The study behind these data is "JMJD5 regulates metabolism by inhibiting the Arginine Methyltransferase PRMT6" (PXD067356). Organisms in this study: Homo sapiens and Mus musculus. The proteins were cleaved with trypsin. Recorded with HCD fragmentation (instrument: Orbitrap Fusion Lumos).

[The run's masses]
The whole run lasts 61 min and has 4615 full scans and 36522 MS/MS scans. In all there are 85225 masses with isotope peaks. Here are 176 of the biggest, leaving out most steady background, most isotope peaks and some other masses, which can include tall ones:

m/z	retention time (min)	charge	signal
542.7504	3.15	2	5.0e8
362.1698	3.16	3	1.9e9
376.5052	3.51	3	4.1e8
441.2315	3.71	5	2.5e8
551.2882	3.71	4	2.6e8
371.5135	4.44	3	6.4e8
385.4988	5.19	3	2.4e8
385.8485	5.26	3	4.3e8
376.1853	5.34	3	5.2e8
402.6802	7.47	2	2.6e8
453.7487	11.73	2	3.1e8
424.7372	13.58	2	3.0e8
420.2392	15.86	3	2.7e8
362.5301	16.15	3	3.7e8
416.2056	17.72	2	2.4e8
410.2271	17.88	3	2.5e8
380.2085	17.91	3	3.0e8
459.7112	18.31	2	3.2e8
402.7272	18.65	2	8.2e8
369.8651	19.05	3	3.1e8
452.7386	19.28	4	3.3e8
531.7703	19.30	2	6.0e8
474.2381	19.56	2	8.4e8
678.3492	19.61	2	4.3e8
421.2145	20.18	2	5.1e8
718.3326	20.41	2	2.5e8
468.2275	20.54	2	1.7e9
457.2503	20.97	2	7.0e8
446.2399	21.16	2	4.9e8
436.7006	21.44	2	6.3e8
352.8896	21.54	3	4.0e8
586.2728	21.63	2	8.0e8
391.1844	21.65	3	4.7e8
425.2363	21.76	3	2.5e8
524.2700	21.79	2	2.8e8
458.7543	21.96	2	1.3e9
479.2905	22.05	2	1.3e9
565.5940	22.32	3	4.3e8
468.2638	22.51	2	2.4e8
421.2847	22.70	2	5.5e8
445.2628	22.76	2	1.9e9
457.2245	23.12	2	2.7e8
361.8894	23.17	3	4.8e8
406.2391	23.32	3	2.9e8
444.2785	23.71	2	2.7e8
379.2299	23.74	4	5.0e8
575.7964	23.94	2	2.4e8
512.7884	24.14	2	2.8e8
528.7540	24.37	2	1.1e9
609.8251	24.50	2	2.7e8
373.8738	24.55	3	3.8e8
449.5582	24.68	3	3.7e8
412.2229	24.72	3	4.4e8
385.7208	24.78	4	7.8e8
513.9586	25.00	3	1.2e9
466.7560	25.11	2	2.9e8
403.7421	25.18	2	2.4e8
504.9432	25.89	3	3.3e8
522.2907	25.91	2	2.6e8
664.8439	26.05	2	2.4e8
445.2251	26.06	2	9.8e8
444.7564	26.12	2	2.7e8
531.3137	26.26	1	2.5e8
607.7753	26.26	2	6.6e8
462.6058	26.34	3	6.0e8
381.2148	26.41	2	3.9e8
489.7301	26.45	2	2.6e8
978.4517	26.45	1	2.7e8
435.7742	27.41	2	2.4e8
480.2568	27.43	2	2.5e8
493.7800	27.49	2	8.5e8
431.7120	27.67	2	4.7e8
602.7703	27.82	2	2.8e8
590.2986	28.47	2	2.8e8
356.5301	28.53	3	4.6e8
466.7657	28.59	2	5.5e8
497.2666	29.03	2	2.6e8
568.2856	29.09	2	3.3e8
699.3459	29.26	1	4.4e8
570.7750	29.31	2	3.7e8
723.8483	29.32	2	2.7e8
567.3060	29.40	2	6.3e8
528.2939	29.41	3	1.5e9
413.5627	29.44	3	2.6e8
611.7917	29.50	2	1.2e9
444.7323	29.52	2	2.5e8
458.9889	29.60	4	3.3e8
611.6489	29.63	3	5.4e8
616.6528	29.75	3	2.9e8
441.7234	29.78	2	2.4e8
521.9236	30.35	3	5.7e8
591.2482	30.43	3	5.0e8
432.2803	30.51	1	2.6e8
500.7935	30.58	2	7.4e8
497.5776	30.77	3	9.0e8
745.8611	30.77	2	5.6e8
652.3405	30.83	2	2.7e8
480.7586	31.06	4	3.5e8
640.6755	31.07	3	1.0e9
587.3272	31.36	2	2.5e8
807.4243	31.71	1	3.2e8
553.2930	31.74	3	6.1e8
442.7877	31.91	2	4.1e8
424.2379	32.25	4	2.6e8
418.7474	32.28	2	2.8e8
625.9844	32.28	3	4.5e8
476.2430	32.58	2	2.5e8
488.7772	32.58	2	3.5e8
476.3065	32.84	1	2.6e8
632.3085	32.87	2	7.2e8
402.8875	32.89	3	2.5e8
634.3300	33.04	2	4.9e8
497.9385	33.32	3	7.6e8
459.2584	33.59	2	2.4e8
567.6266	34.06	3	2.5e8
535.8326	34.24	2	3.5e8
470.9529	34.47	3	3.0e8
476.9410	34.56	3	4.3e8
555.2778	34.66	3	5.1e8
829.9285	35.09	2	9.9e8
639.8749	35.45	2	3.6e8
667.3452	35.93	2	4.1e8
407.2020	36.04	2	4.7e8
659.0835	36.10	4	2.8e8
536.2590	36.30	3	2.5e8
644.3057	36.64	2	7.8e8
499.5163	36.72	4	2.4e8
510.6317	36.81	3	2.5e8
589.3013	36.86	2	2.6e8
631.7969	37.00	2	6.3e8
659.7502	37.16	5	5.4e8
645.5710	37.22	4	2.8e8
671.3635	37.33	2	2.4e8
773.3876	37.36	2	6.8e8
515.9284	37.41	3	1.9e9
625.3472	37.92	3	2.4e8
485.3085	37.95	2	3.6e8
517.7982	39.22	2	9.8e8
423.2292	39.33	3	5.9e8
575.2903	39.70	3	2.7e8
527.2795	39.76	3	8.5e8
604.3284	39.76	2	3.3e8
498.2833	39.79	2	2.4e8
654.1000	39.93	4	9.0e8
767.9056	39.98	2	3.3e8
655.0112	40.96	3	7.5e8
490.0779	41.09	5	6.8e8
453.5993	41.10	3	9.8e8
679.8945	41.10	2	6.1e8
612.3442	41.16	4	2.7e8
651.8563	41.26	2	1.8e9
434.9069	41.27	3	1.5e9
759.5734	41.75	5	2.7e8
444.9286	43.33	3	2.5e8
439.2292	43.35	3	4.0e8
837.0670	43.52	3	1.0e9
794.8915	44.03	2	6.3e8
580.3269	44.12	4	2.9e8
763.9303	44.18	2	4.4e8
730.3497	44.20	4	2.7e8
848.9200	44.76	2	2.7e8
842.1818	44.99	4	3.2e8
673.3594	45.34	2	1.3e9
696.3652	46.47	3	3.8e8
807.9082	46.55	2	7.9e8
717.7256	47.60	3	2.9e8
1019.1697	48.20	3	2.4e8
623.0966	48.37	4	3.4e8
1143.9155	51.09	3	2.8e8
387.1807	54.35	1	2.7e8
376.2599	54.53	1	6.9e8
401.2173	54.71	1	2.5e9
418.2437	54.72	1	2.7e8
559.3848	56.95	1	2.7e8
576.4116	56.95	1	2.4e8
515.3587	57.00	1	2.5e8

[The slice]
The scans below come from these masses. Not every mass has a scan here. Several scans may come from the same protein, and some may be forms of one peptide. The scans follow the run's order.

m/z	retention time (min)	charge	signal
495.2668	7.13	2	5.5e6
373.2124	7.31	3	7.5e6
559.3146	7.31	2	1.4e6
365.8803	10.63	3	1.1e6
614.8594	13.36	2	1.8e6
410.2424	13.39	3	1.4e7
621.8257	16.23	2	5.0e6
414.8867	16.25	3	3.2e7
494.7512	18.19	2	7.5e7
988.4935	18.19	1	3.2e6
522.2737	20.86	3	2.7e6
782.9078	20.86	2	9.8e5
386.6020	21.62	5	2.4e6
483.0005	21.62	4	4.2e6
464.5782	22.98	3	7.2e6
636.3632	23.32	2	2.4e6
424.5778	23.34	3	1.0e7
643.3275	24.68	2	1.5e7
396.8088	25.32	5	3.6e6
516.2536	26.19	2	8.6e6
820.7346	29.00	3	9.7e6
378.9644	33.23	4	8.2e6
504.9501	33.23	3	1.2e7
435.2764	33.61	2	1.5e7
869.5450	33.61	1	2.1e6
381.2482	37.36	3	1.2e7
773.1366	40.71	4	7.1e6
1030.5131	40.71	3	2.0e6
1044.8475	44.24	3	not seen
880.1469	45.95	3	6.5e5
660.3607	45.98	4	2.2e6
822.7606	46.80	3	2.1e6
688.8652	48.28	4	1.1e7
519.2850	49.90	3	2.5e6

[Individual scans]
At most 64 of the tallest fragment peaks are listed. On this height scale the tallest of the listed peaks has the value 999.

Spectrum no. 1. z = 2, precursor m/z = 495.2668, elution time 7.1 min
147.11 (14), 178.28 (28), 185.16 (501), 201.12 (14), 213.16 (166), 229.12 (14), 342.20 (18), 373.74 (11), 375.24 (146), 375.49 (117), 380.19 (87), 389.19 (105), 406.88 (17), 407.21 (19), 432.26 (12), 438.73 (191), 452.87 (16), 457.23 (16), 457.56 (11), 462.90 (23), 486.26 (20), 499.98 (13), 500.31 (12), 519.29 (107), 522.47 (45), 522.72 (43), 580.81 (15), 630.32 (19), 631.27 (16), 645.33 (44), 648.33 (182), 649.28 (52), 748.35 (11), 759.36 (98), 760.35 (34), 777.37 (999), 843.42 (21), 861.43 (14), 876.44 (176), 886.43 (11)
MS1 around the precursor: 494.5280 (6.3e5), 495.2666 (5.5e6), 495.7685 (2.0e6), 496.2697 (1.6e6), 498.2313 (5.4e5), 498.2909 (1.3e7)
Assignments: 147.11 = y1 +K | 432.26 = y3 +RE | 519.29 = y4 +S | 648.33 = y5 +E | 777.37 = y6 +E | 389.19 = y6(2+) | 876.44 = y7 +V | 438.73 = y7(2+) | 213.16 = b2 +LV | 342.20 = b3 +E | 843.42 = b7 | 630.32 = y5-18 | 759.36 = y6-18 | 760.35 = y6-17 | 380.19 = y6-18(2+) | 185.16 = a2 | 486.26 = precursor-18(2+) | 201.12 = internal-VE-28 | 229.12 = internal-VE
First choice: LVEESREK (prob. 0.99)

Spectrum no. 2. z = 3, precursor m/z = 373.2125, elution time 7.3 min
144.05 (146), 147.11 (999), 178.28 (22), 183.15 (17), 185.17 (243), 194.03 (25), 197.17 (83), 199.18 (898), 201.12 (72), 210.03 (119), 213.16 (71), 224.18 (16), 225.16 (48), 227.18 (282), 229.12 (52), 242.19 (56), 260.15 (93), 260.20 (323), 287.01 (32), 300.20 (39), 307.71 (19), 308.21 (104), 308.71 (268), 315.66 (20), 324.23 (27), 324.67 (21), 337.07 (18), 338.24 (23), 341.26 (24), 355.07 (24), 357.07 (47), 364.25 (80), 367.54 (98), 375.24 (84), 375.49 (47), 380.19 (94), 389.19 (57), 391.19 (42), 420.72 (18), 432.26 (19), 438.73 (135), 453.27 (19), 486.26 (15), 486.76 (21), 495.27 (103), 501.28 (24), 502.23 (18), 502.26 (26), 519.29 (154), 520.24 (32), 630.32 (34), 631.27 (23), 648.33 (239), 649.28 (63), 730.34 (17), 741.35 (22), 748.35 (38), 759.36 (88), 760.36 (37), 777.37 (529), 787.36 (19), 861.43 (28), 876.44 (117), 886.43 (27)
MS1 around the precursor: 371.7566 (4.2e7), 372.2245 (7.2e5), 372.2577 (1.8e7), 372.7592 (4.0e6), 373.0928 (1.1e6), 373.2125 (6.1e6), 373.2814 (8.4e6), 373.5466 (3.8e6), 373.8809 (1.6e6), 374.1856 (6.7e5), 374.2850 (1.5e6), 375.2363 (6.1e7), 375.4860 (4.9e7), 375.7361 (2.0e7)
Against scan 1, the neutral mass is about 128.10 Da heavier. The peaks in common include scan 1's y1, y3, y4, y5, y6, y6(2+), y7 and y7(2+). Moved by the same mass: scan 1's b2 to 341.26 (b3 here).
Assignments: 147.11 = y1 +K | 432.26 = y3 +RE | 519.29 = y4 +S | 260.15 = y4(2+) | 648.33 = y5 +E | 324.67 = y5(2+) | 777.37 = y6 +E | 389.19 = y6(2+) | 876.44 = y7 +V | 438.73 = y7(2+) | 495.27 = y8(2+) +L | 242.19 = b2 +KL | 341.26 = b3 +V | 486.26 = b8(2+) | 501.28 = y4-18 | 502.26 = y4-17 | 630.32 = y5-18 | 315.66 = y5-18(2+) | 759.36 = y6-18 | 380.19 = y6-18(2+) | 486.76 = y8-17(2+) | 224.18 = b2-18 | 225.16 = b2-17 | 324.23 = b3-17 | 453.27 = b4-17 | 367.54 = precursor-17(3+) | 185.17 = internal-LV-28 | 201.12 = internal-VE-28 | 213.16 = internal-LV | 229.12 = internal-VE | 502.23 = internal-EESR
First choice: KLVEESREK (prob. 0.99)

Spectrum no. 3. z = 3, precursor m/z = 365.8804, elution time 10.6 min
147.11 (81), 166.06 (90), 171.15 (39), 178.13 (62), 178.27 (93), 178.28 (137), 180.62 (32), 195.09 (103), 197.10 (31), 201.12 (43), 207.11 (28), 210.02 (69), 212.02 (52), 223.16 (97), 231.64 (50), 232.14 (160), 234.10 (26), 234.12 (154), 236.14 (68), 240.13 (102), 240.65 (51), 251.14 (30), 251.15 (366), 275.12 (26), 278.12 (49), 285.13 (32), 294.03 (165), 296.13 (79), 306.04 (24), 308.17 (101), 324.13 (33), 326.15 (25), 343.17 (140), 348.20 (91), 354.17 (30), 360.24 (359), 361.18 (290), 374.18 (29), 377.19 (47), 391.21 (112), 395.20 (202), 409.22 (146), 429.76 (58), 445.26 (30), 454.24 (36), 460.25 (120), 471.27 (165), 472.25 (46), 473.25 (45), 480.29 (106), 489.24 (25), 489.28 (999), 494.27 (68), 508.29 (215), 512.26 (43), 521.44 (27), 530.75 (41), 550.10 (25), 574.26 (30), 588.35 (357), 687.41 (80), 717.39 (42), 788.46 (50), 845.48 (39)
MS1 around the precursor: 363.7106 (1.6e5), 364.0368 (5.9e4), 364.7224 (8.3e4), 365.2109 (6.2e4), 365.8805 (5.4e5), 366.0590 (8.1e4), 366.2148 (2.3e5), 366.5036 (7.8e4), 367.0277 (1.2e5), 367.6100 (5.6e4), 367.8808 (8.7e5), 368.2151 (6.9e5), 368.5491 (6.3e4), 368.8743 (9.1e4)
Assignments: 147.11 = y1 +K | 360.24 = y3 +GR | 180.62 = y3(2+) | 489.28 = y4 +E | 588.35 = y5 +V | 687.41 = y6 +V | 788.46 = y7 +T | 845.48 = y8 +G | 251.15 = b2 +LH | 308.17 = b3 +G | 409.22 = b4 +T | 508.29 = b5 +V | 471.27 = y4-18 | 472.25 = y4-17 | 236.14 = y4-18(2+) | 391.21 = b4-18 | 223.16 = a2 | 480.29 = a5 | 195.09 = internal-HG | 201.12 = internal-TV | 278.12 = internal-HGT-18 | 296.13 = internal-HGT | 343.17 = internal-EGR | 395.20 = internal-HGTV
First choice: LHGTVVEGRK (prob. 0.99)

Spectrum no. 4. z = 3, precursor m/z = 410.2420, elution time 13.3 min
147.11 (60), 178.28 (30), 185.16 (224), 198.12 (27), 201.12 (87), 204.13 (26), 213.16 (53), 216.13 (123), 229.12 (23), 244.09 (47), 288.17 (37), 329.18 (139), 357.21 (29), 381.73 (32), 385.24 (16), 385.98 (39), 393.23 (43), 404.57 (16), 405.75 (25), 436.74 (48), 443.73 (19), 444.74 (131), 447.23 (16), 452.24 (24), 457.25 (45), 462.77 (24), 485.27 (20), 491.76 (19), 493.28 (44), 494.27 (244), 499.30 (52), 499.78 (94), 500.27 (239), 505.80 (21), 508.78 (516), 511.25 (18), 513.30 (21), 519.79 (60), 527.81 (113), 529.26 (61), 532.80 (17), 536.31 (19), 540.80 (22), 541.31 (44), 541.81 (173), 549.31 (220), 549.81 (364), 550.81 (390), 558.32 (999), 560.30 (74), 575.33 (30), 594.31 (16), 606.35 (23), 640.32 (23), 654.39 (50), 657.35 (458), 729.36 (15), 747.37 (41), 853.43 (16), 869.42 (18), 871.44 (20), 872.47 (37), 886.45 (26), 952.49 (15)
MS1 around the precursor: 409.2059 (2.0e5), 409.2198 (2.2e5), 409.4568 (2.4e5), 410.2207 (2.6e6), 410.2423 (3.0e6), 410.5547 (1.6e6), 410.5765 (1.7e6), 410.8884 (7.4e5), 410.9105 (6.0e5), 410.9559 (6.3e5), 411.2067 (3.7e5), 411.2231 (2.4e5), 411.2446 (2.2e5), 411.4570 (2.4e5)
Assignments: 147.11 = y1 +K | 204.13 = y2 +G | 575.33 = y5 +RNT | 288.17 = y5(2+) | 747.37 = y7 +GD | 452.24 = y8(2+) +R | 508.78 = y9(2+) +I | 558.32 = y10(2+) +V | 213.16 = b2 +IV | 654.39 = b6 | 405.75 = b7(2+) +R | 462.77 = b8(2+) +N | 513.30 = b9(2+) +T | 541.81 = b10(2+) +G | 729.36 = y7-18 | 886.45 = y8-17 | 443.73 = y8-17(2+) | 499.78 = y9-18(2+) | 500.27 = y9-17(2+) | 549.31 = y10-18(2+) | 549.81 = y10-17(2+) | 532.80 = b10-18(2+) | 185.16 = a2 | 404.57 = precursor-17(3+)
First choice: IVIRGDRNTGK (prob. 0.99)
Likely co-fragmented peptide: GADLSKPPC[Carbamidomethyl]RK/3 at m/z 410.22, with 244.09 = b3 | 560.30 = y4 | 657.35 = y5 | 872.47 = y7

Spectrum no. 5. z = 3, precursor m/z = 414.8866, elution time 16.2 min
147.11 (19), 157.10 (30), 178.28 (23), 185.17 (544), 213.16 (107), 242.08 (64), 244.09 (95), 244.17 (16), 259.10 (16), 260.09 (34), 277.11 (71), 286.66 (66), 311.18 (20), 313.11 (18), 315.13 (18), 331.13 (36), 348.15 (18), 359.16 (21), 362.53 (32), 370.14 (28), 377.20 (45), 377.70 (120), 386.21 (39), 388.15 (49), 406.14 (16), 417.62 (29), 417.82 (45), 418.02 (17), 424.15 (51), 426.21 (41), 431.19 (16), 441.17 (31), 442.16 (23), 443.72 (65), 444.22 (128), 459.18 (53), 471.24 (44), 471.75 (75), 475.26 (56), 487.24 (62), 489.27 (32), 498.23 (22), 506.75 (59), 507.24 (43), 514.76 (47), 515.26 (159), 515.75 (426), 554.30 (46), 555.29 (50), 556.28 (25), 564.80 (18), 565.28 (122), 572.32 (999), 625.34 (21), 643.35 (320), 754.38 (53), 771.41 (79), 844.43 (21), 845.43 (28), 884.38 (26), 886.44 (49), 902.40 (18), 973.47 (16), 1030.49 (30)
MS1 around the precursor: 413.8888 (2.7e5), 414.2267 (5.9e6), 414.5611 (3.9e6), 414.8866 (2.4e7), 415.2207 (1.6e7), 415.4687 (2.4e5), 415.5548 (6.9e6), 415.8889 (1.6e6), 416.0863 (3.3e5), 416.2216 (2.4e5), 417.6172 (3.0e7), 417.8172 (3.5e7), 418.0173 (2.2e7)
Assignments: 147.11 = y1 +K | 475.26 = y4 +GRD | 572.32 = y5 +P | 286.66 = y5(2+) | 643.35 = y6 +A | 771.41 = y7 +Q | 386.21 = y7(2+) | 886.44 = y8 +D | 443.72 = y8(2+) | 973.47 = y9 +S | 487.24 = y9(2+) | 1030.49 = y10 +G | 515.75 = y10(2+) | 565.28 = y11(2+) +V | 213.16 = b2 +LV | 554.30 = y5-18 | 555.29 = y5-17 | 625.34 = y6-18 | 754.38 = y7-17 | 377.20 = y7-18(2+) | 377.70 = y7-17(2+) | 506.75 = y10-18(2+) | 507.24 = y10-17(2+) | 556.28 = y11-18(2+) | 185.17 = a2 | 157.10 = internal-VG | 242.08 = internal-GSD-18 | 244.09 = internal-DQ | 260.09 = internal-GSD | 311.18 = internal-PGR | 313.11 = internal-SDQ-18 | 315.13 = internal-DQA | 331.13 = internal-SDQ | 359.16 = internal-VGSD | 388.15 = internal-GSDQ | 426.21 = internal-PGRD
First choice: LVGSDQAPGRDK (prob. 0.99)

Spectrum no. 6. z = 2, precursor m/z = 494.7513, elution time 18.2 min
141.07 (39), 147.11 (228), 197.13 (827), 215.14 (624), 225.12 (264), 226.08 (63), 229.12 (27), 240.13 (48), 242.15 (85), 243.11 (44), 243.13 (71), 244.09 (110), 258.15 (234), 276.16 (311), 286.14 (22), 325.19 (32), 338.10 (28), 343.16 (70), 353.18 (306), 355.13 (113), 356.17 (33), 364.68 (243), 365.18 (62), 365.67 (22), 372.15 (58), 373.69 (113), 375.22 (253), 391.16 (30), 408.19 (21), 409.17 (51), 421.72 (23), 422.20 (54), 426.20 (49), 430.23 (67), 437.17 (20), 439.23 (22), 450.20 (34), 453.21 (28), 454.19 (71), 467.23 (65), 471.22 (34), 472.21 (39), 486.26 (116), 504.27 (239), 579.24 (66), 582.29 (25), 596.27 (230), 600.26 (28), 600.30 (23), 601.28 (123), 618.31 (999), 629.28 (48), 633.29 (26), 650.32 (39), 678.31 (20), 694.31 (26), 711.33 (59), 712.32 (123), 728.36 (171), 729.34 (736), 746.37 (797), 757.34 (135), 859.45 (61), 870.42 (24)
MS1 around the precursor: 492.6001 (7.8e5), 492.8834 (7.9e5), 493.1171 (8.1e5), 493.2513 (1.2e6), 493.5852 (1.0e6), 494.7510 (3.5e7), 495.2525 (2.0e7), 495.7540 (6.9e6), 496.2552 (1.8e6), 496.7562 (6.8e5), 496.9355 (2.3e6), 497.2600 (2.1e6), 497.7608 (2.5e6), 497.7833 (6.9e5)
Assignments: 147.11 = y1 +K | 276.16 = y2 +E | 375.22 = y3 +V | 504.27 = y4 +E | 618.31 = y5 +N | 746.37 = y6 +Q | 373.69 = y6(2+) | 859.45 = y7 +L | 430.23 = y7(2+) | 243.13 = b2 +EL | 258.15 = y2-18 | 486.26 = y4-18 | 600.30 = y5-18 | 601.28 = y5-17 | 728.36 = y6-18 | 729.34 = y6-17 | 364.68 = y6-18(2+) | 365.18 = y6-17(2+) | 421.72 = y7-17(2+) | 225.12 = b2-18 | 353.18 = b3-18 | 467.23 = b4-18 | 596.27 = b5-18 | 215.14 = a2 | 226.08 = internal-NE-18 | 229.12 = internal-EV | 242.15 = internal-LQ | 243.11 = internal-QN | 244.09 = internal-NE | 343.16 = internal-NEV | 372.15 = internal-QNE | 471.22 = internal-QNEV | 472.21 = internal-NEVE
First choice: ELQNEVEK (prob. 0.99)

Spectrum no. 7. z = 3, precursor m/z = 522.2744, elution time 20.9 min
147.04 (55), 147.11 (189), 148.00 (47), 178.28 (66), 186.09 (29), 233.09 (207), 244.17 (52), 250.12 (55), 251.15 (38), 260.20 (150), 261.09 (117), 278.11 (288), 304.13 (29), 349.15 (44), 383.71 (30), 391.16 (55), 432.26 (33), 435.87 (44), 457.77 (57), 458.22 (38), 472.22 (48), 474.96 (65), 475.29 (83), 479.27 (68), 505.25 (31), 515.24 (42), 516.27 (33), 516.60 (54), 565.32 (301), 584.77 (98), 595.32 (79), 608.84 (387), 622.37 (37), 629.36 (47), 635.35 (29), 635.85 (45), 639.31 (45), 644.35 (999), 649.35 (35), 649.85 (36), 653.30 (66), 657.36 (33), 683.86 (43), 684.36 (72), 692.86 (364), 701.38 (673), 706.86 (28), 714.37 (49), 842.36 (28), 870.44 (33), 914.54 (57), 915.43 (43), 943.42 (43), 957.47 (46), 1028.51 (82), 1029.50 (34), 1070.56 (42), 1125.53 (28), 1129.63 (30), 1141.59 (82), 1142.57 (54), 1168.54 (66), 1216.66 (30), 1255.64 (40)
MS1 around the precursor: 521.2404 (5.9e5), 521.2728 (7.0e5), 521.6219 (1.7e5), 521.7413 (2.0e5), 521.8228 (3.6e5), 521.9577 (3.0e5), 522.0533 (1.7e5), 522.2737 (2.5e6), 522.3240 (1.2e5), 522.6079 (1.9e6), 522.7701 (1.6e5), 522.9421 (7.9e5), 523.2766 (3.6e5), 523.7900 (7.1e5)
Assignments: 147.11 = y1 +K | 260.20 = y2 +I | 914.54 = y7 | 457.77 = y7(2+) | 1129.63 = y9 +SQ | 565.32 = y9(2+) | 1216.66 = y10 +S | 608.84 = y10(2+) | 644.35 = y11(2+) +A | 701.38 = y12(2+) +N | 278.11 = b2 +YN | 349.15 = b3 +A | 635.35 = y11-18(2+) | 635.85 = y11-17(2+) | 692.86 = y12-17(2+) | 261.09 = b2-17 | 250.12 = a2 | 516.27 = precursor-18(3+) | 516.60 = precursor-17(3+) | 186.09 = internal-NA | 472.22 = internal-SQQQ
First choice: YNASSQQQREIIK (prob. 0.99)

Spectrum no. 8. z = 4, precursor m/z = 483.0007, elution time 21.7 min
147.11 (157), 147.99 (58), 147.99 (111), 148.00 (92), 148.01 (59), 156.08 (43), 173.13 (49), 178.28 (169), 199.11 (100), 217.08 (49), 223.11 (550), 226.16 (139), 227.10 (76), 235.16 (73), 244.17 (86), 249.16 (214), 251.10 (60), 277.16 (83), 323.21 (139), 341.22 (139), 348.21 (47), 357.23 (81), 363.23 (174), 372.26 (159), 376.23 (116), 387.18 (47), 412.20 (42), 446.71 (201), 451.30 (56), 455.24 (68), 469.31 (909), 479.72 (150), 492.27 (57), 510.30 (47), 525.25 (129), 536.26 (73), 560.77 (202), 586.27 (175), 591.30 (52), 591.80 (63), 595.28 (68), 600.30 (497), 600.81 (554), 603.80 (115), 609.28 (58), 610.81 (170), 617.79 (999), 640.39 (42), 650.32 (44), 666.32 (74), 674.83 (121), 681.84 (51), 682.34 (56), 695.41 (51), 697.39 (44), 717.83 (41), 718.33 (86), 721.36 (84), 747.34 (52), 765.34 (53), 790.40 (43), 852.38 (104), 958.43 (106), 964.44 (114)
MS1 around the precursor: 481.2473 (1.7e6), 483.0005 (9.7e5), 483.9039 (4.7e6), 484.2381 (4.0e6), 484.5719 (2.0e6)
Assignments: 147.11 = y1 +K | 372.26 = y3 +PK | 469.31 = y4 +P | 235.16 = y4(2+) | 695.41 = y6 +PE | 348.21 = y6(2+) | 277.16 = b2 +YL | 790.40 = b6 | 525.25 = b8(2+) +MQ | 560.77 = b9(2+) +A | 617.79 = b10(2+) +N | 412.20 = b10(3+) | 666.32 = b11(2+) +P | 451.30 = y4-18 | 609.28 = b10-17(2+) | 249.16 = a2 | 323.21 = internal-PPK
First choice: YLYGRHMQANPEPPKK (prob. 0.99)

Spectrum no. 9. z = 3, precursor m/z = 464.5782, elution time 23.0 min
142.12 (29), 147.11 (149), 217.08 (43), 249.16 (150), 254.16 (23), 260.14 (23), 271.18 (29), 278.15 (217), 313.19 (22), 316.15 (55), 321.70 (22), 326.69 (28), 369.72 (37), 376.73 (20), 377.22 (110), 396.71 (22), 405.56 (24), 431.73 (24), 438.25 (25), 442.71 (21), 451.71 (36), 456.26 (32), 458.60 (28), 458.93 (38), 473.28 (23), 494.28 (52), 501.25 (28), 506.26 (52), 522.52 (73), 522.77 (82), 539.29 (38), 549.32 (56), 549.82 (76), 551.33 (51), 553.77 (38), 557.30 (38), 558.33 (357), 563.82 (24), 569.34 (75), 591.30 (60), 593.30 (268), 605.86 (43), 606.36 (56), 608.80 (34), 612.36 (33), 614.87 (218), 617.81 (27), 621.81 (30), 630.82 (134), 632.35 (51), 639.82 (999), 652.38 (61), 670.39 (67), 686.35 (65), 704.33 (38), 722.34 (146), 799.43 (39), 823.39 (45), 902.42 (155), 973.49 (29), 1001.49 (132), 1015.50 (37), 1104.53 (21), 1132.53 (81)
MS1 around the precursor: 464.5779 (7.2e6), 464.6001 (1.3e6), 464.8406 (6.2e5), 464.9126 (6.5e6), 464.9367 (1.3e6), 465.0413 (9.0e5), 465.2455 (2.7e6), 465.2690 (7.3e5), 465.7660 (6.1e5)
Assignments: 147.11 = y1 +K | 278.15 = y2 +M | 377.22 = y3 +V | 506.26 = y4 +E | 593.30 = y5 +S | 722.34 = y6 +E | 823.39 = y7 +T | 591.30 = y10(2+) +RTT | 639.82 = y11(2+) +P | 569.34 = b5 | 670.39 = b6 +T | 799.43 = b7 +E | 1015.50 = b9 +SE | 260.14 = y2-18 | 704.33 = y6-18 | 630.82 = y11-18(2+) | 551.33 = b5-18 | 652.38 = b6-18 | 326.69 = b6-18(2+) | 217.08 = internal-ES | 254.16 = internal-PR | 316.15 = internal-SEV | 456.26 = internal-PRTT | 557.30 = internal-PRTTT | 686.35 = internal-PRTTTE
First choice: LPRTTTESEVMK (prob. 0.99)

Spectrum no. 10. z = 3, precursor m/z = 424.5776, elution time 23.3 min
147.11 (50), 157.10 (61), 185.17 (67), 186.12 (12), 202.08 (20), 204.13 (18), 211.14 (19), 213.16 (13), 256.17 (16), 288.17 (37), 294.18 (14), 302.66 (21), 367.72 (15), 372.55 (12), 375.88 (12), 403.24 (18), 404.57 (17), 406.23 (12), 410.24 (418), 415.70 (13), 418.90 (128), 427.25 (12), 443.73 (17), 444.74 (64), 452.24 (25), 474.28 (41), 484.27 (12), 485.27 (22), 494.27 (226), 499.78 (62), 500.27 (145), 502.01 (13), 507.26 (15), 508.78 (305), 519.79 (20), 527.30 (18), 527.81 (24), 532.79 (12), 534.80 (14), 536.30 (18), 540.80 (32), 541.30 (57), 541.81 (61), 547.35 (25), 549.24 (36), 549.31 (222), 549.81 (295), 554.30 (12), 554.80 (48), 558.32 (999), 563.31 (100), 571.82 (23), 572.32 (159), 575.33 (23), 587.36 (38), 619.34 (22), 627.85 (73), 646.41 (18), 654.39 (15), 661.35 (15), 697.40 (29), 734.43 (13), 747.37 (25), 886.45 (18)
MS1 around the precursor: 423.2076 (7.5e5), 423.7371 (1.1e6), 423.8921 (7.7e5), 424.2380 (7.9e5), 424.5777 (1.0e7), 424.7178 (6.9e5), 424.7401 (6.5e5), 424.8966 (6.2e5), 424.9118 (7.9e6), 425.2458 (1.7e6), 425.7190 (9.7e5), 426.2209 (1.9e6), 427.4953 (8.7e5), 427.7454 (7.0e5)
Compared with scan 4, this peptide measures about 43.01 Da heavier. The peaks in common include scan 4's y1, y2, y5, y5(2+), y7, y8(2+), y9(2+) and y10(2+). Shifted by that mass, divided by the ion's charge: scan 4's b2 to 256.17, b6 to 697.40, b7(2+) to 427.25, b8(2+) to 484.27, b9(2+) to 534.80.
Assignments: 147.11 = y1 +K | 204.13 = y2 +G | 575.33 = y5 +RNT | 288.17 = y5(2+) | 747.37 = y7 +GD | 452.24 = y8(2+) +R | 508.78 = y9(2+) +I | 558.32 = y10(2+) +V | 372.55 = y10(3+) | 157.10 = b1 +[Carbamyl]-I | 256.17 = b2 +V | 697.40 = b6 | 427.25 = b7(2+) +R | 484.27 = b8(2+) +N | 534.80 = b9(2+) +T | 563.31 = b10(2+) +G | 186.12 = y2-18 | 886.45 = y8-17 | 443.73 = y8-17(2+) | 499.78 = y9-18(2+) | 500.27 = y9-17(2+) | 549.31 = y10-18(2+) | 549.81 = y10-17(2+) | 554.30 = b10-18(2+) | 554.80 = b10-17(2+) | 418.90 = precursor-17(3+) | 185.17 = internal-VI-28 | 213.16 = internal-VI
First choice: [Carbamyl]-IVIRGDRNTGK (prob. 0.85); or anything else (prob. 0.15)

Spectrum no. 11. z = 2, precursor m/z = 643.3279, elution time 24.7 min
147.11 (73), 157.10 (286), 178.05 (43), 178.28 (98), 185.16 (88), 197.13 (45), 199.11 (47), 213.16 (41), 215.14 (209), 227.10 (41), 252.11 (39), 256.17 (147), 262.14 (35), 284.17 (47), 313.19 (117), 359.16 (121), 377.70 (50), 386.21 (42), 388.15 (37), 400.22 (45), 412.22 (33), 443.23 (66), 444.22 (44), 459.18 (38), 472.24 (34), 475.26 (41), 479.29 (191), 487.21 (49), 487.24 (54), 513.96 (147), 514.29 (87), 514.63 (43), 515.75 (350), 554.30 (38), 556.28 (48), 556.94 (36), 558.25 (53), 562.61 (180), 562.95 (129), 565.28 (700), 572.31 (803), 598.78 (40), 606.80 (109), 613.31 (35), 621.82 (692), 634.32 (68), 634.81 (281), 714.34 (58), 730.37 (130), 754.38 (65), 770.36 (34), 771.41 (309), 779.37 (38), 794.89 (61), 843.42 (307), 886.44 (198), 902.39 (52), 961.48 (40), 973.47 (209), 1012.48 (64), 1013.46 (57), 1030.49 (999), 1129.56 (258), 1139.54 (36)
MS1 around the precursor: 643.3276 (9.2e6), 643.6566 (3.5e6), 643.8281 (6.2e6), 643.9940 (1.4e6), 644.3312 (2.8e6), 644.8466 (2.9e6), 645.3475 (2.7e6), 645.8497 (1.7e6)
Relative to scan 5, the neutral mass is about 43.00 Da heavier. The peaks in common include that scan's y7, y7(2+), y8, y9, y9(2+), y10, y10(2+) and y11(2+). Shifted by that mass: that scan's b2 to 256.17.
Assignments: 147.11 = y1 +K | 262.14 = y2 +D | 475.26 = y4 +GR | 572.31 = y5 +P | 771.41 = y7 +QA | 386.21 = y7(2+) | 886.44 = y8 +D | 973.47 = y9 +S | 487.24 = y9(2+) | 1030.49 = y10 +G | 515.75 = y10(2+) | 1129.56 = y11 +V | 565.28 = y11(2+) | 157.10 = b1 +[Carbamyl]-L | 256.17 = b2 +V | 313.19 = b3 +G | 400.22 = b4 +S | 714.34 = b7 +DQA | 1139.54 = b11 | 554.30 = y5-18 | 754.38 = y7-17 | 377.70 = y7-17(2+) | 1012.48 = y10-18 | 1013.46 = y10-17 | 556.28 = y11-18(2+) | 634.32 = precursor-18(2+) | 634.81 = precursor-17(2+) | 359.16 = internal-VGSD | 388.15 = internal-GSDQ
First choice: [Carbamyl]-LVGSDQAPGRDK (prob. 0.75); or anything else (prob. 0.25)

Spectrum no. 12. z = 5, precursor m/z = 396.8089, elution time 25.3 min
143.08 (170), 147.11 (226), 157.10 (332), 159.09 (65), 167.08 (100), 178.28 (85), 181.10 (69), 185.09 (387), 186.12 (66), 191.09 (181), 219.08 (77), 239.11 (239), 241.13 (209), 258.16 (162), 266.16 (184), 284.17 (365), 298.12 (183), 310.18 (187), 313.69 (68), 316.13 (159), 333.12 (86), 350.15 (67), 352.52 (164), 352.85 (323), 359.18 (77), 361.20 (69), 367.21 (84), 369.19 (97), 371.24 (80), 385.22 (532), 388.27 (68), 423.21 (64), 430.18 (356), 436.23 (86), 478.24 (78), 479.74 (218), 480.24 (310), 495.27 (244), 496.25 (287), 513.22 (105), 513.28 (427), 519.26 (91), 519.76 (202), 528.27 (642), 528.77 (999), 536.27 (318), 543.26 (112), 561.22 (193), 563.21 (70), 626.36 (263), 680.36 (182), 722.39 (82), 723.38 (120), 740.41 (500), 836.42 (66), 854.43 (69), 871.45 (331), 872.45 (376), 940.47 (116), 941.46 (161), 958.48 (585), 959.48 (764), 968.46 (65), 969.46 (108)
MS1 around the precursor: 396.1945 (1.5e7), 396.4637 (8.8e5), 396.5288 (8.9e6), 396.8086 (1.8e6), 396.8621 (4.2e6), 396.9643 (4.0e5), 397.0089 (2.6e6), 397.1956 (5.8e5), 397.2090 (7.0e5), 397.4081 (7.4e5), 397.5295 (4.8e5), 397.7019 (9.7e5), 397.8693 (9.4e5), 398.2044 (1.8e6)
Assignments: 147.11 = y1 +K | 310.18 = y2 +Y | 536.27 = y4 +PE | 361.20 = y6(2+) +GK | 836.42 = y7 +D | 258.16 = b2 +TR | 371.24 = b3 +I | 186.12 = b3(2+)
First choice: TRIQNMRMIDGKPEYK (prob. 0.90)
Likely co-fragmented peptide: MPSMNIQTHK/3 at m/z 396.20, with 284.17 = y2 | 316.13 = b3 | 385.22 = y3 | 513.28 = y4 | 561.22 = b5 | 626.36 = y5 | 740.41 = y6 | 871.45 = y7 | 958.48 = y8

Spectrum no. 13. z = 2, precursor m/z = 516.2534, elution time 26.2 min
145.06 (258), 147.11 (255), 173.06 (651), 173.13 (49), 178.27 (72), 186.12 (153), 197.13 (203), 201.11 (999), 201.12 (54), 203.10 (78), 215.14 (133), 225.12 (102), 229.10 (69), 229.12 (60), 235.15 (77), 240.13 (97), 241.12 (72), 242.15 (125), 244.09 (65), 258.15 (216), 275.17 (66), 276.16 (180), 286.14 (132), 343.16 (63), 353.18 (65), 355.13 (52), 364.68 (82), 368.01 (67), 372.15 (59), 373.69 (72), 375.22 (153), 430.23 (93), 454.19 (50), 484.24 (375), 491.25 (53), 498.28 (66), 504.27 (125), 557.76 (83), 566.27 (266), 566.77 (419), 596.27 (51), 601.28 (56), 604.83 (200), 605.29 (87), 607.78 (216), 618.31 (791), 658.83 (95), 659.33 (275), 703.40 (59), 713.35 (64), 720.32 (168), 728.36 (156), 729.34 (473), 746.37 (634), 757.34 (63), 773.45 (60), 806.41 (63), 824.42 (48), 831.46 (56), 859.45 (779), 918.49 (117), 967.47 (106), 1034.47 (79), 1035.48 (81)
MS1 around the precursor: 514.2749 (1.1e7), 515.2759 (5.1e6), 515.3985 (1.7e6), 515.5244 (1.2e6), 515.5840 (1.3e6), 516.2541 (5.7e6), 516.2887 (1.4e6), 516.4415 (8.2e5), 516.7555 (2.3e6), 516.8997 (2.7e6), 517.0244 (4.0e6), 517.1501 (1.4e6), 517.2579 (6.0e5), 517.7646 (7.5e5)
Relative to scan 6, this peptide measures about 43.00 Da heavier. The peaks in common include that scan's y2, y3, y4, y5, y6, y6(2+), y7 and y7(2+). Shifted by that mass: that scan's b2 to 286.14.
Assignments: 147.11 = y1 +K | 276.16 = y2 +E | 375.22 = y3 +V | 504.27 = y4 +E | 618.31 = y5 +N | 746.37 = y6 +Q | 373.69 = y6(2+) | 859.45 = y7 +L | 430.23 = y7(2+) | 173.06 = b1 +[Carbamyl]-E | 286.14 = b2 +L | 601.28 = y5-17 | 728.36 = y6-18 | 729.34 = y6-17 | 364.68 = y6-18(2+) | 145.06 = a1 | 258.15 = a2 | 201.12 = internal-EV-28 | 229.12 = internal-EV | 242.15 = internal-LQ | 244.09 = internal-NE | 343.16 = internal-NEV | 372.15 = internal-QNE
First choice: [Carbamyl]-ELQNEVEK (prob. 0.90)

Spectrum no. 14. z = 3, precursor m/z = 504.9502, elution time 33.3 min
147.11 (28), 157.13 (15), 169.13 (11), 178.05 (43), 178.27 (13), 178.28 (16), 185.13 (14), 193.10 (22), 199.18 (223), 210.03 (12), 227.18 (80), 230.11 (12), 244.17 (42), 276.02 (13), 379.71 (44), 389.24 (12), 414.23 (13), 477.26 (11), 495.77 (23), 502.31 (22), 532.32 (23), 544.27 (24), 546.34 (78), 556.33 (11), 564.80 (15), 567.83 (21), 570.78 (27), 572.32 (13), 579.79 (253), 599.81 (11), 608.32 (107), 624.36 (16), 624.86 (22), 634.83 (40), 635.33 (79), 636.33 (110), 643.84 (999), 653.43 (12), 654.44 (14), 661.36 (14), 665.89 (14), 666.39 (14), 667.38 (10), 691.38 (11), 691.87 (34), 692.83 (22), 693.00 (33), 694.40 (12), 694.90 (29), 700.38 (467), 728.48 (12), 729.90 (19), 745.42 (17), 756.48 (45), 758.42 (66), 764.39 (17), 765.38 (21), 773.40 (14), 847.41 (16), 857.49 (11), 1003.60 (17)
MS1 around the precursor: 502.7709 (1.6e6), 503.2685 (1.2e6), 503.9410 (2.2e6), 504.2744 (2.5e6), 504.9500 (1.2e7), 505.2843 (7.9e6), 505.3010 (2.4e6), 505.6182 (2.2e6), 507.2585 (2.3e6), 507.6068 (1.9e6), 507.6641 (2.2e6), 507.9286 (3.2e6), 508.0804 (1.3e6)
Assignments: 147.11 = y1 +K | 564.80 = y8(2+) | 608.32 = y9(2+) +S | 643.84 = y10(2+) +A | 700.38 = y11(2+) +L | 227.18 = b2 +IL | 599.81 = y9-17(2+) | 634.83 = y10-18(2+) | 635.33 = y10-17(2+) | 691.38 = y11-18(2+) | 691.87 = y11-17(2+) | 199.18 = a2 | 157.13 = internal-LA-28 | 185.13 = internal-LA
First choice: ILASFREMVYRK (prob. 0.99)

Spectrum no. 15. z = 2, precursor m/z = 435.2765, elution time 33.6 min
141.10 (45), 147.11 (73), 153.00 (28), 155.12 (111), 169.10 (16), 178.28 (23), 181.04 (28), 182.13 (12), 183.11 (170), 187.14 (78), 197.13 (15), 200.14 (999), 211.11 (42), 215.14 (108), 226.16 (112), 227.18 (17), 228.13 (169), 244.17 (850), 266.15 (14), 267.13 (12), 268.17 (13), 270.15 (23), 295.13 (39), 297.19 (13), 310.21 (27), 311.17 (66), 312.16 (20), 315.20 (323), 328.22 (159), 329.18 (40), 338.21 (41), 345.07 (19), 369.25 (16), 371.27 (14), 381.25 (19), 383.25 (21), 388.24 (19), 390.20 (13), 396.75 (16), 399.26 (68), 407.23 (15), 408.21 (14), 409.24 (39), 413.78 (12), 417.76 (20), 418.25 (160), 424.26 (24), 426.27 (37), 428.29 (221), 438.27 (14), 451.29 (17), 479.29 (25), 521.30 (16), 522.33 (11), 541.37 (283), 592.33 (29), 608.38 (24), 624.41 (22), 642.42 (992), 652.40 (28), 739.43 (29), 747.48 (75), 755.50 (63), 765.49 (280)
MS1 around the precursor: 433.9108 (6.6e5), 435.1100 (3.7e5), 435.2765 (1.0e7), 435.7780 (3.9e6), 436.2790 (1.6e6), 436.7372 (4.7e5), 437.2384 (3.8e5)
Assignments: 147.11 = y1 +K | 244.17 = y2 +P | 315.20 = y3 +A | 428.29 = y4 +L | 541.37 = y5 +L | 642.42 = y6 +T | 755.50 = y7 +L | 228.13 = b2 +NL | 329.18 = b3 +T | 226.16 = y2-18 | 297.19 = y3-18 | 624.41 = y6-18 | 369.25 = y7-18(2+) | 211.11 = b2-17 | 311.17 = b3-18 | 312.16 = b3-17 | 424.26 = b4-18 | 608.38 = b6-18 | 200.14 = a2 | 426.27 = precursor-18(2+) | 141.10 = internal-AP-28 | 169.10 = internal-AP | 187.14 = internal-LT-28 | 197.13 = internal-LT-18 | 215.14 = internal-LT | 227.18 = internal-LL | 310.21 = internal-LTL-18 | 328.22 = internal-LTL | 399.26 = internal-TLLA
First choice: NLTLLAPK (prob. 0.99)

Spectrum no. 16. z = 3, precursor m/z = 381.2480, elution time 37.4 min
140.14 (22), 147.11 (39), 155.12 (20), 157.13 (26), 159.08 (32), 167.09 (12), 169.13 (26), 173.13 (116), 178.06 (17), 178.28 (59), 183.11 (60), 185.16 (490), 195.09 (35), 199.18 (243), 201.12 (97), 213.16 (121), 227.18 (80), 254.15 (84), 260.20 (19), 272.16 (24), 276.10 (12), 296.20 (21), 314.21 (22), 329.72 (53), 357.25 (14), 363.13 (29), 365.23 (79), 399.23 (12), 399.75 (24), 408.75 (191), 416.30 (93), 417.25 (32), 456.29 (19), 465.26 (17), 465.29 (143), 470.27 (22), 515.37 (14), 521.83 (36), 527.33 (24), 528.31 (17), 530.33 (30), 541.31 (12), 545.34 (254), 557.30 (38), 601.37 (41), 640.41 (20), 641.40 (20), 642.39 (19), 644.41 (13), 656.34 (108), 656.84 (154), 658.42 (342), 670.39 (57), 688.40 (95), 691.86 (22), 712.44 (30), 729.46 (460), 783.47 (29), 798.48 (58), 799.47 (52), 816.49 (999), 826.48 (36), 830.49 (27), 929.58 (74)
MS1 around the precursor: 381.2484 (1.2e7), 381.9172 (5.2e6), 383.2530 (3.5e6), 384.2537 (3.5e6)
Assignments: 147.11 = y1 +K | 260.20 = y2 +L | 416.30 = y3 +R | 545.34 = y4 +E | 658.42 = y5 +L | 329.72 = y5(2+) | 729.46 = y6 +A | 365.23 = y6(2+) | 816.49 = y7 +S | 408.75 = y7(2+) | 929.58 = y8 +L | 465.29 = y8(2+) | 521.83 = y9(2+) +L | 213.16 = b2 +VL | 527.33 = y4-18 | 528.31 = y4-17 | 640.41 = y5-18 | 641.40 = y5-17 | 712.44 = y6-17 | 798.48 = y7-18 | 799.47 = y7-17 | 399.75 = y7-18(2+) | 456.29 = y8-18(2+) | 185.16 = a2 | 159.08 = internal-SA | 173.13 = internal-LS-28 | 183.11 = internal-LS-18 | 199.18 = internal-LL-28 | 201.12 = internal-LS | 227.18 = internal-LL | 254.15 = internal-LSA-18 | 272.16 = internal-LSA | 296.20 = internal-LLS-18 | 314.21 = internal-LLS | 399.23 = internal-LER | 470.27 = internal-ALER
First choice: VLLSALERLK (prob. 0.99)

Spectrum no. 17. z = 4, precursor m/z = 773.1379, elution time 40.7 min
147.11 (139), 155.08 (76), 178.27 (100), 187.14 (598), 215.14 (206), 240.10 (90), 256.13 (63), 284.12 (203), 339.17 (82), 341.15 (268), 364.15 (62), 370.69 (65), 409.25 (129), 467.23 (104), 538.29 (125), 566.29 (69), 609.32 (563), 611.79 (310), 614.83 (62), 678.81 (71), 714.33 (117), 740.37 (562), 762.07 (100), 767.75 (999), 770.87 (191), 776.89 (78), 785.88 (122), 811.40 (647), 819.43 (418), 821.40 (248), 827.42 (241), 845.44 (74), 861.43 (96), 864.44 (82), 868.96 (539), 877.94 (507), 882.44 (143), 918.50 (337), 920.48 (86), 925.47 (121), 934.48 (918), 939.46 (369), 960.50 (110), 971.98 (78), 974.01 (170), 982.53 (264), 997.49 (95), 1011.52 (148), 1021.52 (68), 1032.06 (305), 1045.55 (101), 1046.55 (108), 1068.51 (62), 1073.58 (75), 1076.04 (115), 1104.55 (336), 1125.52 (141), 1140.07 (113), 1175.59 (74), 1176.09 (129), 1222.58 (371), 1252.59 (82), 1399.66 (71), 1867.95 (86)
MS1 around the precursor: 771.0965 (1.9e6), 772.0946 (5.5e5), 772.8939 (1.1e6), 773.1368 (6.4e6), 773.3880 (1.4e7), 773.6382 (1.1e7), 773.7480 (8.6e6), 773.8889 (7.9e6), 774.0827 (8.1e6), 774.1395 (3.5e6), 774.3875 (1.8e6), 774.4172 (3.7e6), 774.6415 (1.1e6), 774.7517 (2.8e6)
Assignments: 147.11 = y1 +K | 409.25 = y3 +YV | 538.29 = y4 +E | 609.32 = y5 +A | 740.37 = y6 +M | 370.69 = y6(2+) | 811.40 = y7 +A | 882.44 = y8 +A | 939.46 = y9 +G | 1068.51 = y10 +E | 1125.52 = y11 +G | 1222.58 = y12 +P | 611.79 = y12(2+) | 215.14 = b2 +TL | 785.88 = b14(2+) | 821.40 = b15(2+) +A | 877.94 = b16(2+) +L | 1867.95 = b17 +L | 934.48 = b17(2+) | 1011.52 = b19(2+) +PG | 1076.04 = b20(2+) +E | 1104.55 = b21(2+) +G | 1140.07 = b22(2+) +A | 1175.59 = b23(2+) +A | 925.47 = b17-18(2+) | 187.14 = a2 | 155.08 = internal-PG | 284.12 = internal-PGE | 341.15 = internal-PGEG | 364.15 = internal-AEY | 1176.09 = b23(2+) iso1
First choice: TLTSQDDKPLNYGHALLPGEGAAMAEYVK (prob. 0.99)

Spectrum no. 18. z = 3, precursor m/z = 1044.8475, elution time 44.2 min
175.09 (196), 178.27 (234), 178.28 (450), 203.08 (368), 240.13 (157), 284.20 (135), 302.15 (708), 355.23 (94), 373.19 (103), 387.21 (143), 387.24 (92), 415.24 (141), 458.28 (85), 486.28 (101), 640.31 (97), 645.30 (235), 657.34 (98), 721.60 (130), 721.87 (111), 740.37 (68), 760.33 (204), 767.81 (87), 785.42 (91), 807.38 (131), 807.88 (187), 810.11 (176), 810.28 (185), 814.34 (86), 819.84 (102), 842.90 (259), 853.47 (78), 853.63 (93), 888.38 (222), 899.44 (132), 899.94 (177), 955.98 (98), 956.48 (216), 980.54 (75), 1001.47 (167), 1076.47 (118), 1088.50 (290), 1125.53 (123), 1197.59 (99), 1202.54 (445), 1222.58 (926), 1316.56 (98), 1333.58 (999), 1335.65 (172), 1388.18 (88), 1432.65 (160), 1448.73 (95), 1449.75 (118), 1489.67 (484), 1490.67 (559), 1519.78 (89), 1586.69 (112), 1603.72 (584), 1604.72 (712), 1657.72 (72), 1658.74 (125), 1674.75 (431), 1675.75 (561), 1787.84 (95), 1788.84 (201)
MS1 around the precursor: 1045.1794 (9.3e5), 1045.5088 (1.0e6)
Assignments: 740.37 = y6 | 1125.53 = y11 | 1222.58 = y12 +P | 1335.65 = y13 +L | 1448.73 = y14 +L | 1519.78 = y15 +A | 807.38 = b14(2+) | 842.90 = b15(2+) +A | 899.44 = b16(2+) +L | 955.98 = b17(2+) +L | 240.13 = b2-18 | 807.88 = b14(2+) iso1 | 899.94 = b16(2+) iso1 | 956.48 = b17(2+) iso1
First choice: [Carbamyl]-TLTSQDDKPLNYGHALLPGEGAAMAEYVK (prob. 0.35); or anything else (prob. 0.65)

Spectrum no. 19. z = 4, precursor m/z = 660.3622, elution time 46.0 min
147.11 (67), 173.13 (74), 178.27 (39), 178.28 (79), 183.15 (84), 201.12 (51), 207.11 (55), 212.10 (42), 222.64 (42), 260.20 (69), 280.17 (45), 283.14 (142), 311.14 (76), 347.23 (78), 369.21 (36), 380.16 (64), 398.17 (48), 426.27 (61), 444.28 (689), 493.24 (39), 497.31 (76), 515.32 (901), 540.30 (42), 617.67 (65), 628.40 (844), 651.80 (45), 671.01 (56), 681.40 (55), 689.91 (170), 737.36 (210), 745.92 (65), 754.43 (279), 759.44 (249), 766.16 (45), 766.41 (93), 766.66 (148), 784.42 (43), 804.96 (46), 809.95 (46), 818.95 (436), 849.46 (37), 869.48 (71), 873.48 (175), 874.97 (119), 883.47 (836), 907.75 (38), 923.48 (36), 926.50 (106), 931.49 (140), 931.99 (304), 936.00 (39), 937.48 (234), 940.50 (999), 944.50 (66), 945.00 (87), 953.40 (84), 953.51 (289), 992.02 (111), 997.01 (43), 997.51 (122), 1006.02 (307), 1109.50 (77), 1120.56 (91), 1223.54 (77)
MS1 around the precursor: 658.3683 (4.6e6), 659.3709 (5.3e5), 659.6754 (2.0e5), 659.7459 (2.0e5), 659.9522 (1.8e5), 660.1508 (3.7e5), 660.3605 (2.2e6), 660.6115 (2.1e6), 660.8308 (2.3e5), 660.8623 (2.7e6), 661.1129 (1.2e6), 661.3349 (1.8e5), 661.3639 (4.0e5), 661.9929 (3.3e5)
Assignments: 147.11 = y1 +K | 260.20 = y2 +L | 347.23 = y3 +S | 444.28 = y4 +P | 222.64 = y4(2+) | 515.32 = y5 +A | 628.40 = y6 +L | 759.44 = y7 +M | 873.48 = y8 +N | 936.00 = y16(2+) | 689.91 = b11(2+) | 754.43 = b12(2+) +E | 818.95 = b13(2+) +E | 940.50 = b15(2+) +EN | 1006.02 = b16(2+) +M | 671.01 = b16(3+) | 426.27 = y4-18 | 497.31 = y5-18 | 869.48 = y15-18(2+) | 681.40 = b11-17(2+) | 745.92 = b12-17(2+) | 809.95 = b13-18(2+) | 874.97 = b14-17(2+) | 931.49 = b15-18(2+) | 931.99 = b15-17(2+) | 997.01 = b16-18(2+) | 997.51 = b16-17(2+) | 173.13 = internal-SL-28 | 201.12 = internal-SL | 369.21 = internal-LAPS
First choice: QLRELQDLRLIEEENMLAPSLK (prob. 0.99)

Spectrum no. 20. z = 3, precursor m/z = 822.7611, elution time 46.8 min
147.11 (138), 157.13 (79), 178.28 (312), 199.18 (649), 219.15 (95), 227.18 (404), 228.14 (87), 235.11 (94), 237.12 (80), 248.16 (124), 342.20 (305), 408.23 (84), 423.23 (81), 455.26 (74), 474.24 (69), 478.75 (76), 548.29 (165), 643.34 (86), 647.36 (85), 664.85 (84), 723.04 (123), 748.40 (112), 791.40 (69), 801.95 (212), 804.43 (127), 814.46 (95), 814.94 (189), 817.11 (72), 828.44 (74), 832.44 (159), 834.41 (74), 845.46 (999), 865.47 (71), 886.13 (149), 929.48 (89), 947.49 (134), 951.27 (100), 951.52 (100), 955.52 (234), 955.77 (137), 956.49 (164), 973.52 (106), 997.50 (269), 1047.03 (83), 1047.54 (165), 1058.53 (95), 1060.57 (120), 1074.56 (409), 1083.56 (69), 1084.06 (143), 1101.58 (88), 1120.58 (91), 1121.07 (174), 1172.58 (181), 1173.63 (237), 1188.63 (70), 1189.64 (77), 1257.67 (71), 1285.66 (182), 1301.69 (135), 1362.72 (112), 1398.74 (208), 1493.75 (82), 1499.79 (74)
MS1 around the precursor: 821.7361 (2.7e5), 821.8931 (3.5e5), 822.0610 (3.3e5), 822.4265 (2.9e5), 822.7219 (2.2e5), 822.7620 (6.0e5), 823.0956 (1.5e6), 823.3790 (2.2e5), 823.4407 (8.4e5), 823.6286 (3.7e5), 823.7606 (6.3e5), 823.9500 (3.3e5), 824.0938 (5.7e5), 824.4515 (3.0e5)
Assignments: 147.11 = y1 +K | 1362.72 = y11 | 1493.75 = y12 +M | 997.50 = y17(2+) | 1047.03 = y18(2+) +V | 227.18 = b2 +IL | 199.18 = a2 | 1047.54 = y18(2+) iso1
First choice: ILFVGESVQMFENQNVNLTRK (prob. 0.70); or anything else (prob. 0.30)

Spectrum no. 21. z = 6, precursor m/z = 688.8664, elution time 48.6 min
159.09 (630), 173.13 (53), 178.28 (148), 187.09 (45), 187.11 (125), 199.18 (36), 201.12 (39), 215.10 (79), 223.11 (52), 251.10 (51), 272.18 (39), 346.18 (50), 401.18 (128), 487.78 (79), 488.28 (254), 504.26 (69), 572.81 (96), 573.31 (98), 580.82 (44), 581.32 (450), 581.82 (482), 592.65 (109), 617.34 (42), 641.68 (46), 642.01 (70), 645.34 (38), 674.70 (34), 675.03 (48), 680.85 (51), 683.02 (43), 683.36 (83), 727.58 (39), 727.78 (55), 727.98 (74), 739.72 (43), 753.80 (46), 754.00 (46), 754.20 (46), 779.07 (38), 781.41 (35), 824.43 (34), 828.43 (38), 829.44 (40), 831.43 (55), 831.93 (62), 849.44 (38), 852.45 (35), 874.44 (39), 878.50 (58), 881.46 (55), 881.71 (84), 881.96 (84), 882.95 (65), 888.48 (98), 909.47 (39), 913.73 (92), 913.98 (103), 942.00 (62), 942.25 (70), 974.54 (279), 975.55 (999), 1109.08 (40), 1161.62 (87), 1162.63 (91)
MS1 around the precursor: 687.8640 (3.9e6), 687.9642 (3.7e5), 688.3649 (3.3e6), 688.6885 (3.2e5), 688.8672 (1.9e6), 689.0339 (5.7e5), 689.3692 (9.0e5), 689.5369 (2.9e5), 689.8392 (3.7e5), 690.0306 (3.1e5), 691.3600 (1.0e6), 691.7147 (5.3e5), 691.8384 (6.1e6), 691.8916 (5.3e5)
Assignments: 680.85 = y11(2+) | 831.43 = y14(2+) +TTV | 251.10 = b2 +YS | 346.18 = b3-18 | 829.44 = b15-18(2+) | 223.11 = a2 | 831.93 = y14(2+) iso1
First choice: YSILQQTPRSPGLFSVHPSTGVITTVSHYLDREVVDK with an M+1 precursor (prob. 0.60); or anything else (prob. 0.40)

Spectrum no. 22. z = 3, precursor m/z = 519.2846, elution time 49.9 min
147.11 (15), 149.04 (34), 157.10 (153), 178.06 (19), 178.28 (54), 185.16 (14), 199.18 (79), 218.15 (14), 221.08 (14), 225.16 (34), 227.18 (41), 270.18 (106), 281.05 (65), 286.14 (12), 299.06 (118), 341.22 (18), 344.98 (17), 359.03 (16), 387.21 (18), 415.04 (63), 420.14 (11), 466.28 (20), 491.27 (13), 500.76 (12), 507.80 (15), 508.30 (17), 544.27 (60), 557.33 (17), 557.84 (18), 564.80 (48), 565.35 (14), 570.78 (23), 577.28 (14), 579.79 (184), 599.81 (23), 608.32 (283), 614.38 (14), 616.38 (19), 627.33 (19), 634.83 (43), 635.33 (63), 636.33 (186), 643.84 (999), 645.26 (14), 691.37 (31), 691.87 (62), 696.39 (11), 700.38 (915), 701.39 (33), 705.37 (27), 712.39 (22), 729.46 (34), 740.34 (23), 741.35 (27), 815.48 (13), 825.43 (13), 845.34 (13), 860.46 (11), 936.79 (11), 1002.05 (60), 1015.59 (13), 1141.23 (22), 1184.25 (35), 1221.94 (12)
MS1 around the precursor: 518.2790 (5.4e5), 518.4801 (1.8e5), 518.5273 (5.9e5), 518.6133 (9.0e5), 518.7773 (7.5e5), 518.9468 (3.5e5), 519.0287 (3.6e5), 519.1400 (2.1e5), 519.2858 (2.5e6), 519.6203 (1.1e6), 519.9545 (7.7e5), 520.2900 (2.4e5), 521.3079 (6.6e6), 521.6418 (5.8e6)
Compared with scan 14, the neutral mass is about 43.00 Da heavier. The peaks in common include scan 14's y1, y8(2+), y9(2+), y10(2+) and y11(2+). Moved by the same mass: that scan's b2 to 270.18.
Assignments: 147.11 = y1 +K | 466.28 = y3 +YR | 565.35 = y4 +V | 696.39 = y5 +M | 825.43 = y6 +E | 491.27 = y7(2+) +R | 564.80 = y8(2+) +F | 608.32 = y9(2+) +S | 643.84 = y10(2+) +A | 700.38 = y11(2+) +L | 157.10 = b1 +[Carbamyl]-I | 270.18 = b2 +L | 341.22 = b3 +A | 860.46 = b7 | 627.33 = b10(2+) +MVY | 705.37 = b11(2+) +R | 599.81 = y9-17(2+) | 634.83 = y10-18(2+) | 635.33 = y10-17(2+) | 691.37 = y11-18(2+) | 691.87 = y11-17(2+)
First choice: [Carbamyl]-ILASFREMVYRK (prob. 0.85); or anything else (prob. 0.15)

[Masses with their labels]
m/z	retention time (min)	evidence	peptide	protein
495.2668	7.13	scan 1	LVEESREK	RSU1
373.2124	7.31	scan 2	KLVEESREK	RSU1
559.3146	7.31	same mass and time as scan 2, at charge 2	KLVEESREK	RSU1
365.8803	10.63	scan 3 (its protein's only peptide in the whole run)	LHGTVVEGRK	RBFOX1 (or a close relative) (rests on one peptide)
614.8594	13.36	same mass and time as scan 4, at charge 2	IVIRGDRNTGK	RABL6
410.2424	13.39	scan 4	IVIRGDRNTGK	RABL6
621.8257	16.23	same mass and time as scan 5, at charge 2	LVGSDQAPGRDK	RABL6
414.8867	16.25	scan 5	LVGSDQAPGRDK	RABL6
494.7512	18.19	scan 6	ELQNEVEK	PABPN1 (or a close relative)
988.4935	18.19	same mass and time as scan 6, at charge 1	ELQNEVEK	PABPN1 (or a close relative)
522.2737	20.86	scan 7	YNASSQQQREIIK	ARHGAP12
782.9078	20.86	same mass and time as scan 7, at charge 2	YNASSQQQREIIK	ARHGAP12
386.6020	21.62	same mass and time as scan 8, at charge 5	YLYGRHMQANPEPPKK	RSU1
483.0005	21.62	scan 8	YLYGRHMQANPEPPKK	RSU1
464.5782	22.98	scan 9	LPRTTTESEVMK	MTHFD1
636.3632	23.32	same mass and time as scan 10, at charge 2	[Carbamyl]-IVIRGDRNTGK	RABL6
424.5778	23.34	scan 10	[Carbamyl]-IVIRGDRNTGK	RABL6
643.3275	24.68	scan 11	[Carbamyl]-LVGSDQAPGRDK (uncertain)	RABL6, if the peptide is right
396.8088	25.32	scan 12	TRIQNMRMIDGKPEYK	SLC25A11
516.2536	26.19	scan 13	[Carbamyl]-ELQNEVEK	PABPN1 (or a close relative)
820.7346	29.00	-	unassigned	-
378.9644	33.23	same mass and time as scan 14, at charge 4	ILASFREMVYRK	NKAP (or a close relative)
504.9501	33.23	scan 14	ILASFREMVYRK	NKAP (or a close relative)
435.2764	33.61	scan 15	NLTLLAPK	STOX2
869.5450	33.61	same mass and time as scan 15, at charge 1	NLTLLAPK	STOX2
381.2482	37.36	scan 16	VLLSALERLK	MTHFD1
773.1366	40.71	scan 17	TLTSQDDKPLNYGHALLPGEGAAMAEYVK	NKAP
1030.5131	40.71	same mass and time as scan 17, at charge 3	TLTSQDDKPLNYGHALLPGEGAAMAEYVK	NKAP
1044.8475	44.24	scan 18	[Carbamyl]-TLTSQDDKPLNYGHALLPGEGAAMAEYVK (only a guess)	NKAP, if the peptide is right
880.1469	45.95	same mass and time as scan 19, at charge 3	QLRELQDLRLIEEENMLAPSLK	TUBGCP4
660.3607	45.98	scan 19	QLRELQDLRLIEEENMLAPSLK	TUBGCP4
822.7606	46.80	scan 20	ILFVGESVQMFENQNVNLTRK (uncertain)	TUBGCP4, if the peptide is right
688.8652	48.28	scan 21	YSILQQTPRSPGLFSVHPSTGVITTVSHYLDREVVDK with an M+1 precursor (uncertain)	DSC3, a contaminant, if the peptide is right
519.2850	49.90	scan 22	[Carbamyl]-ILASFREMVYRK	NKAP (or a close relative)

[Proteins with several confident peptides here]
- Scans 1, 2 and 8: 3 peptides of Ras suppressor protein 1 (RSU1, Q15404). These scans cover residues 7-15 and 244-259 of its 277 residues.
- Scans 4, 5 and 10: 2 peptides of Rab-like protein 6 (RABL6, Q3YEC7). These scans cover residues 8-19 and 46-56 of its 729 residues. Scan 11 may belong here too.
- Scans 9 and 16: 2 peptides of C-1-tetrahydrofolate synthase, cytoplasmic (MTHFD1, P11586). These scans cover residues 72-83 and 355-364 of its 935 residues.
- Scans 14, 17 and 22: 2 peptides of NF-kappa-B-activating protein (NKAP, Q8N5F7). These scans cover residues 298-326 and 397-408 of its 415 residues. 1 of the peptides could also come from a close relative. Scan 18 may belong here too.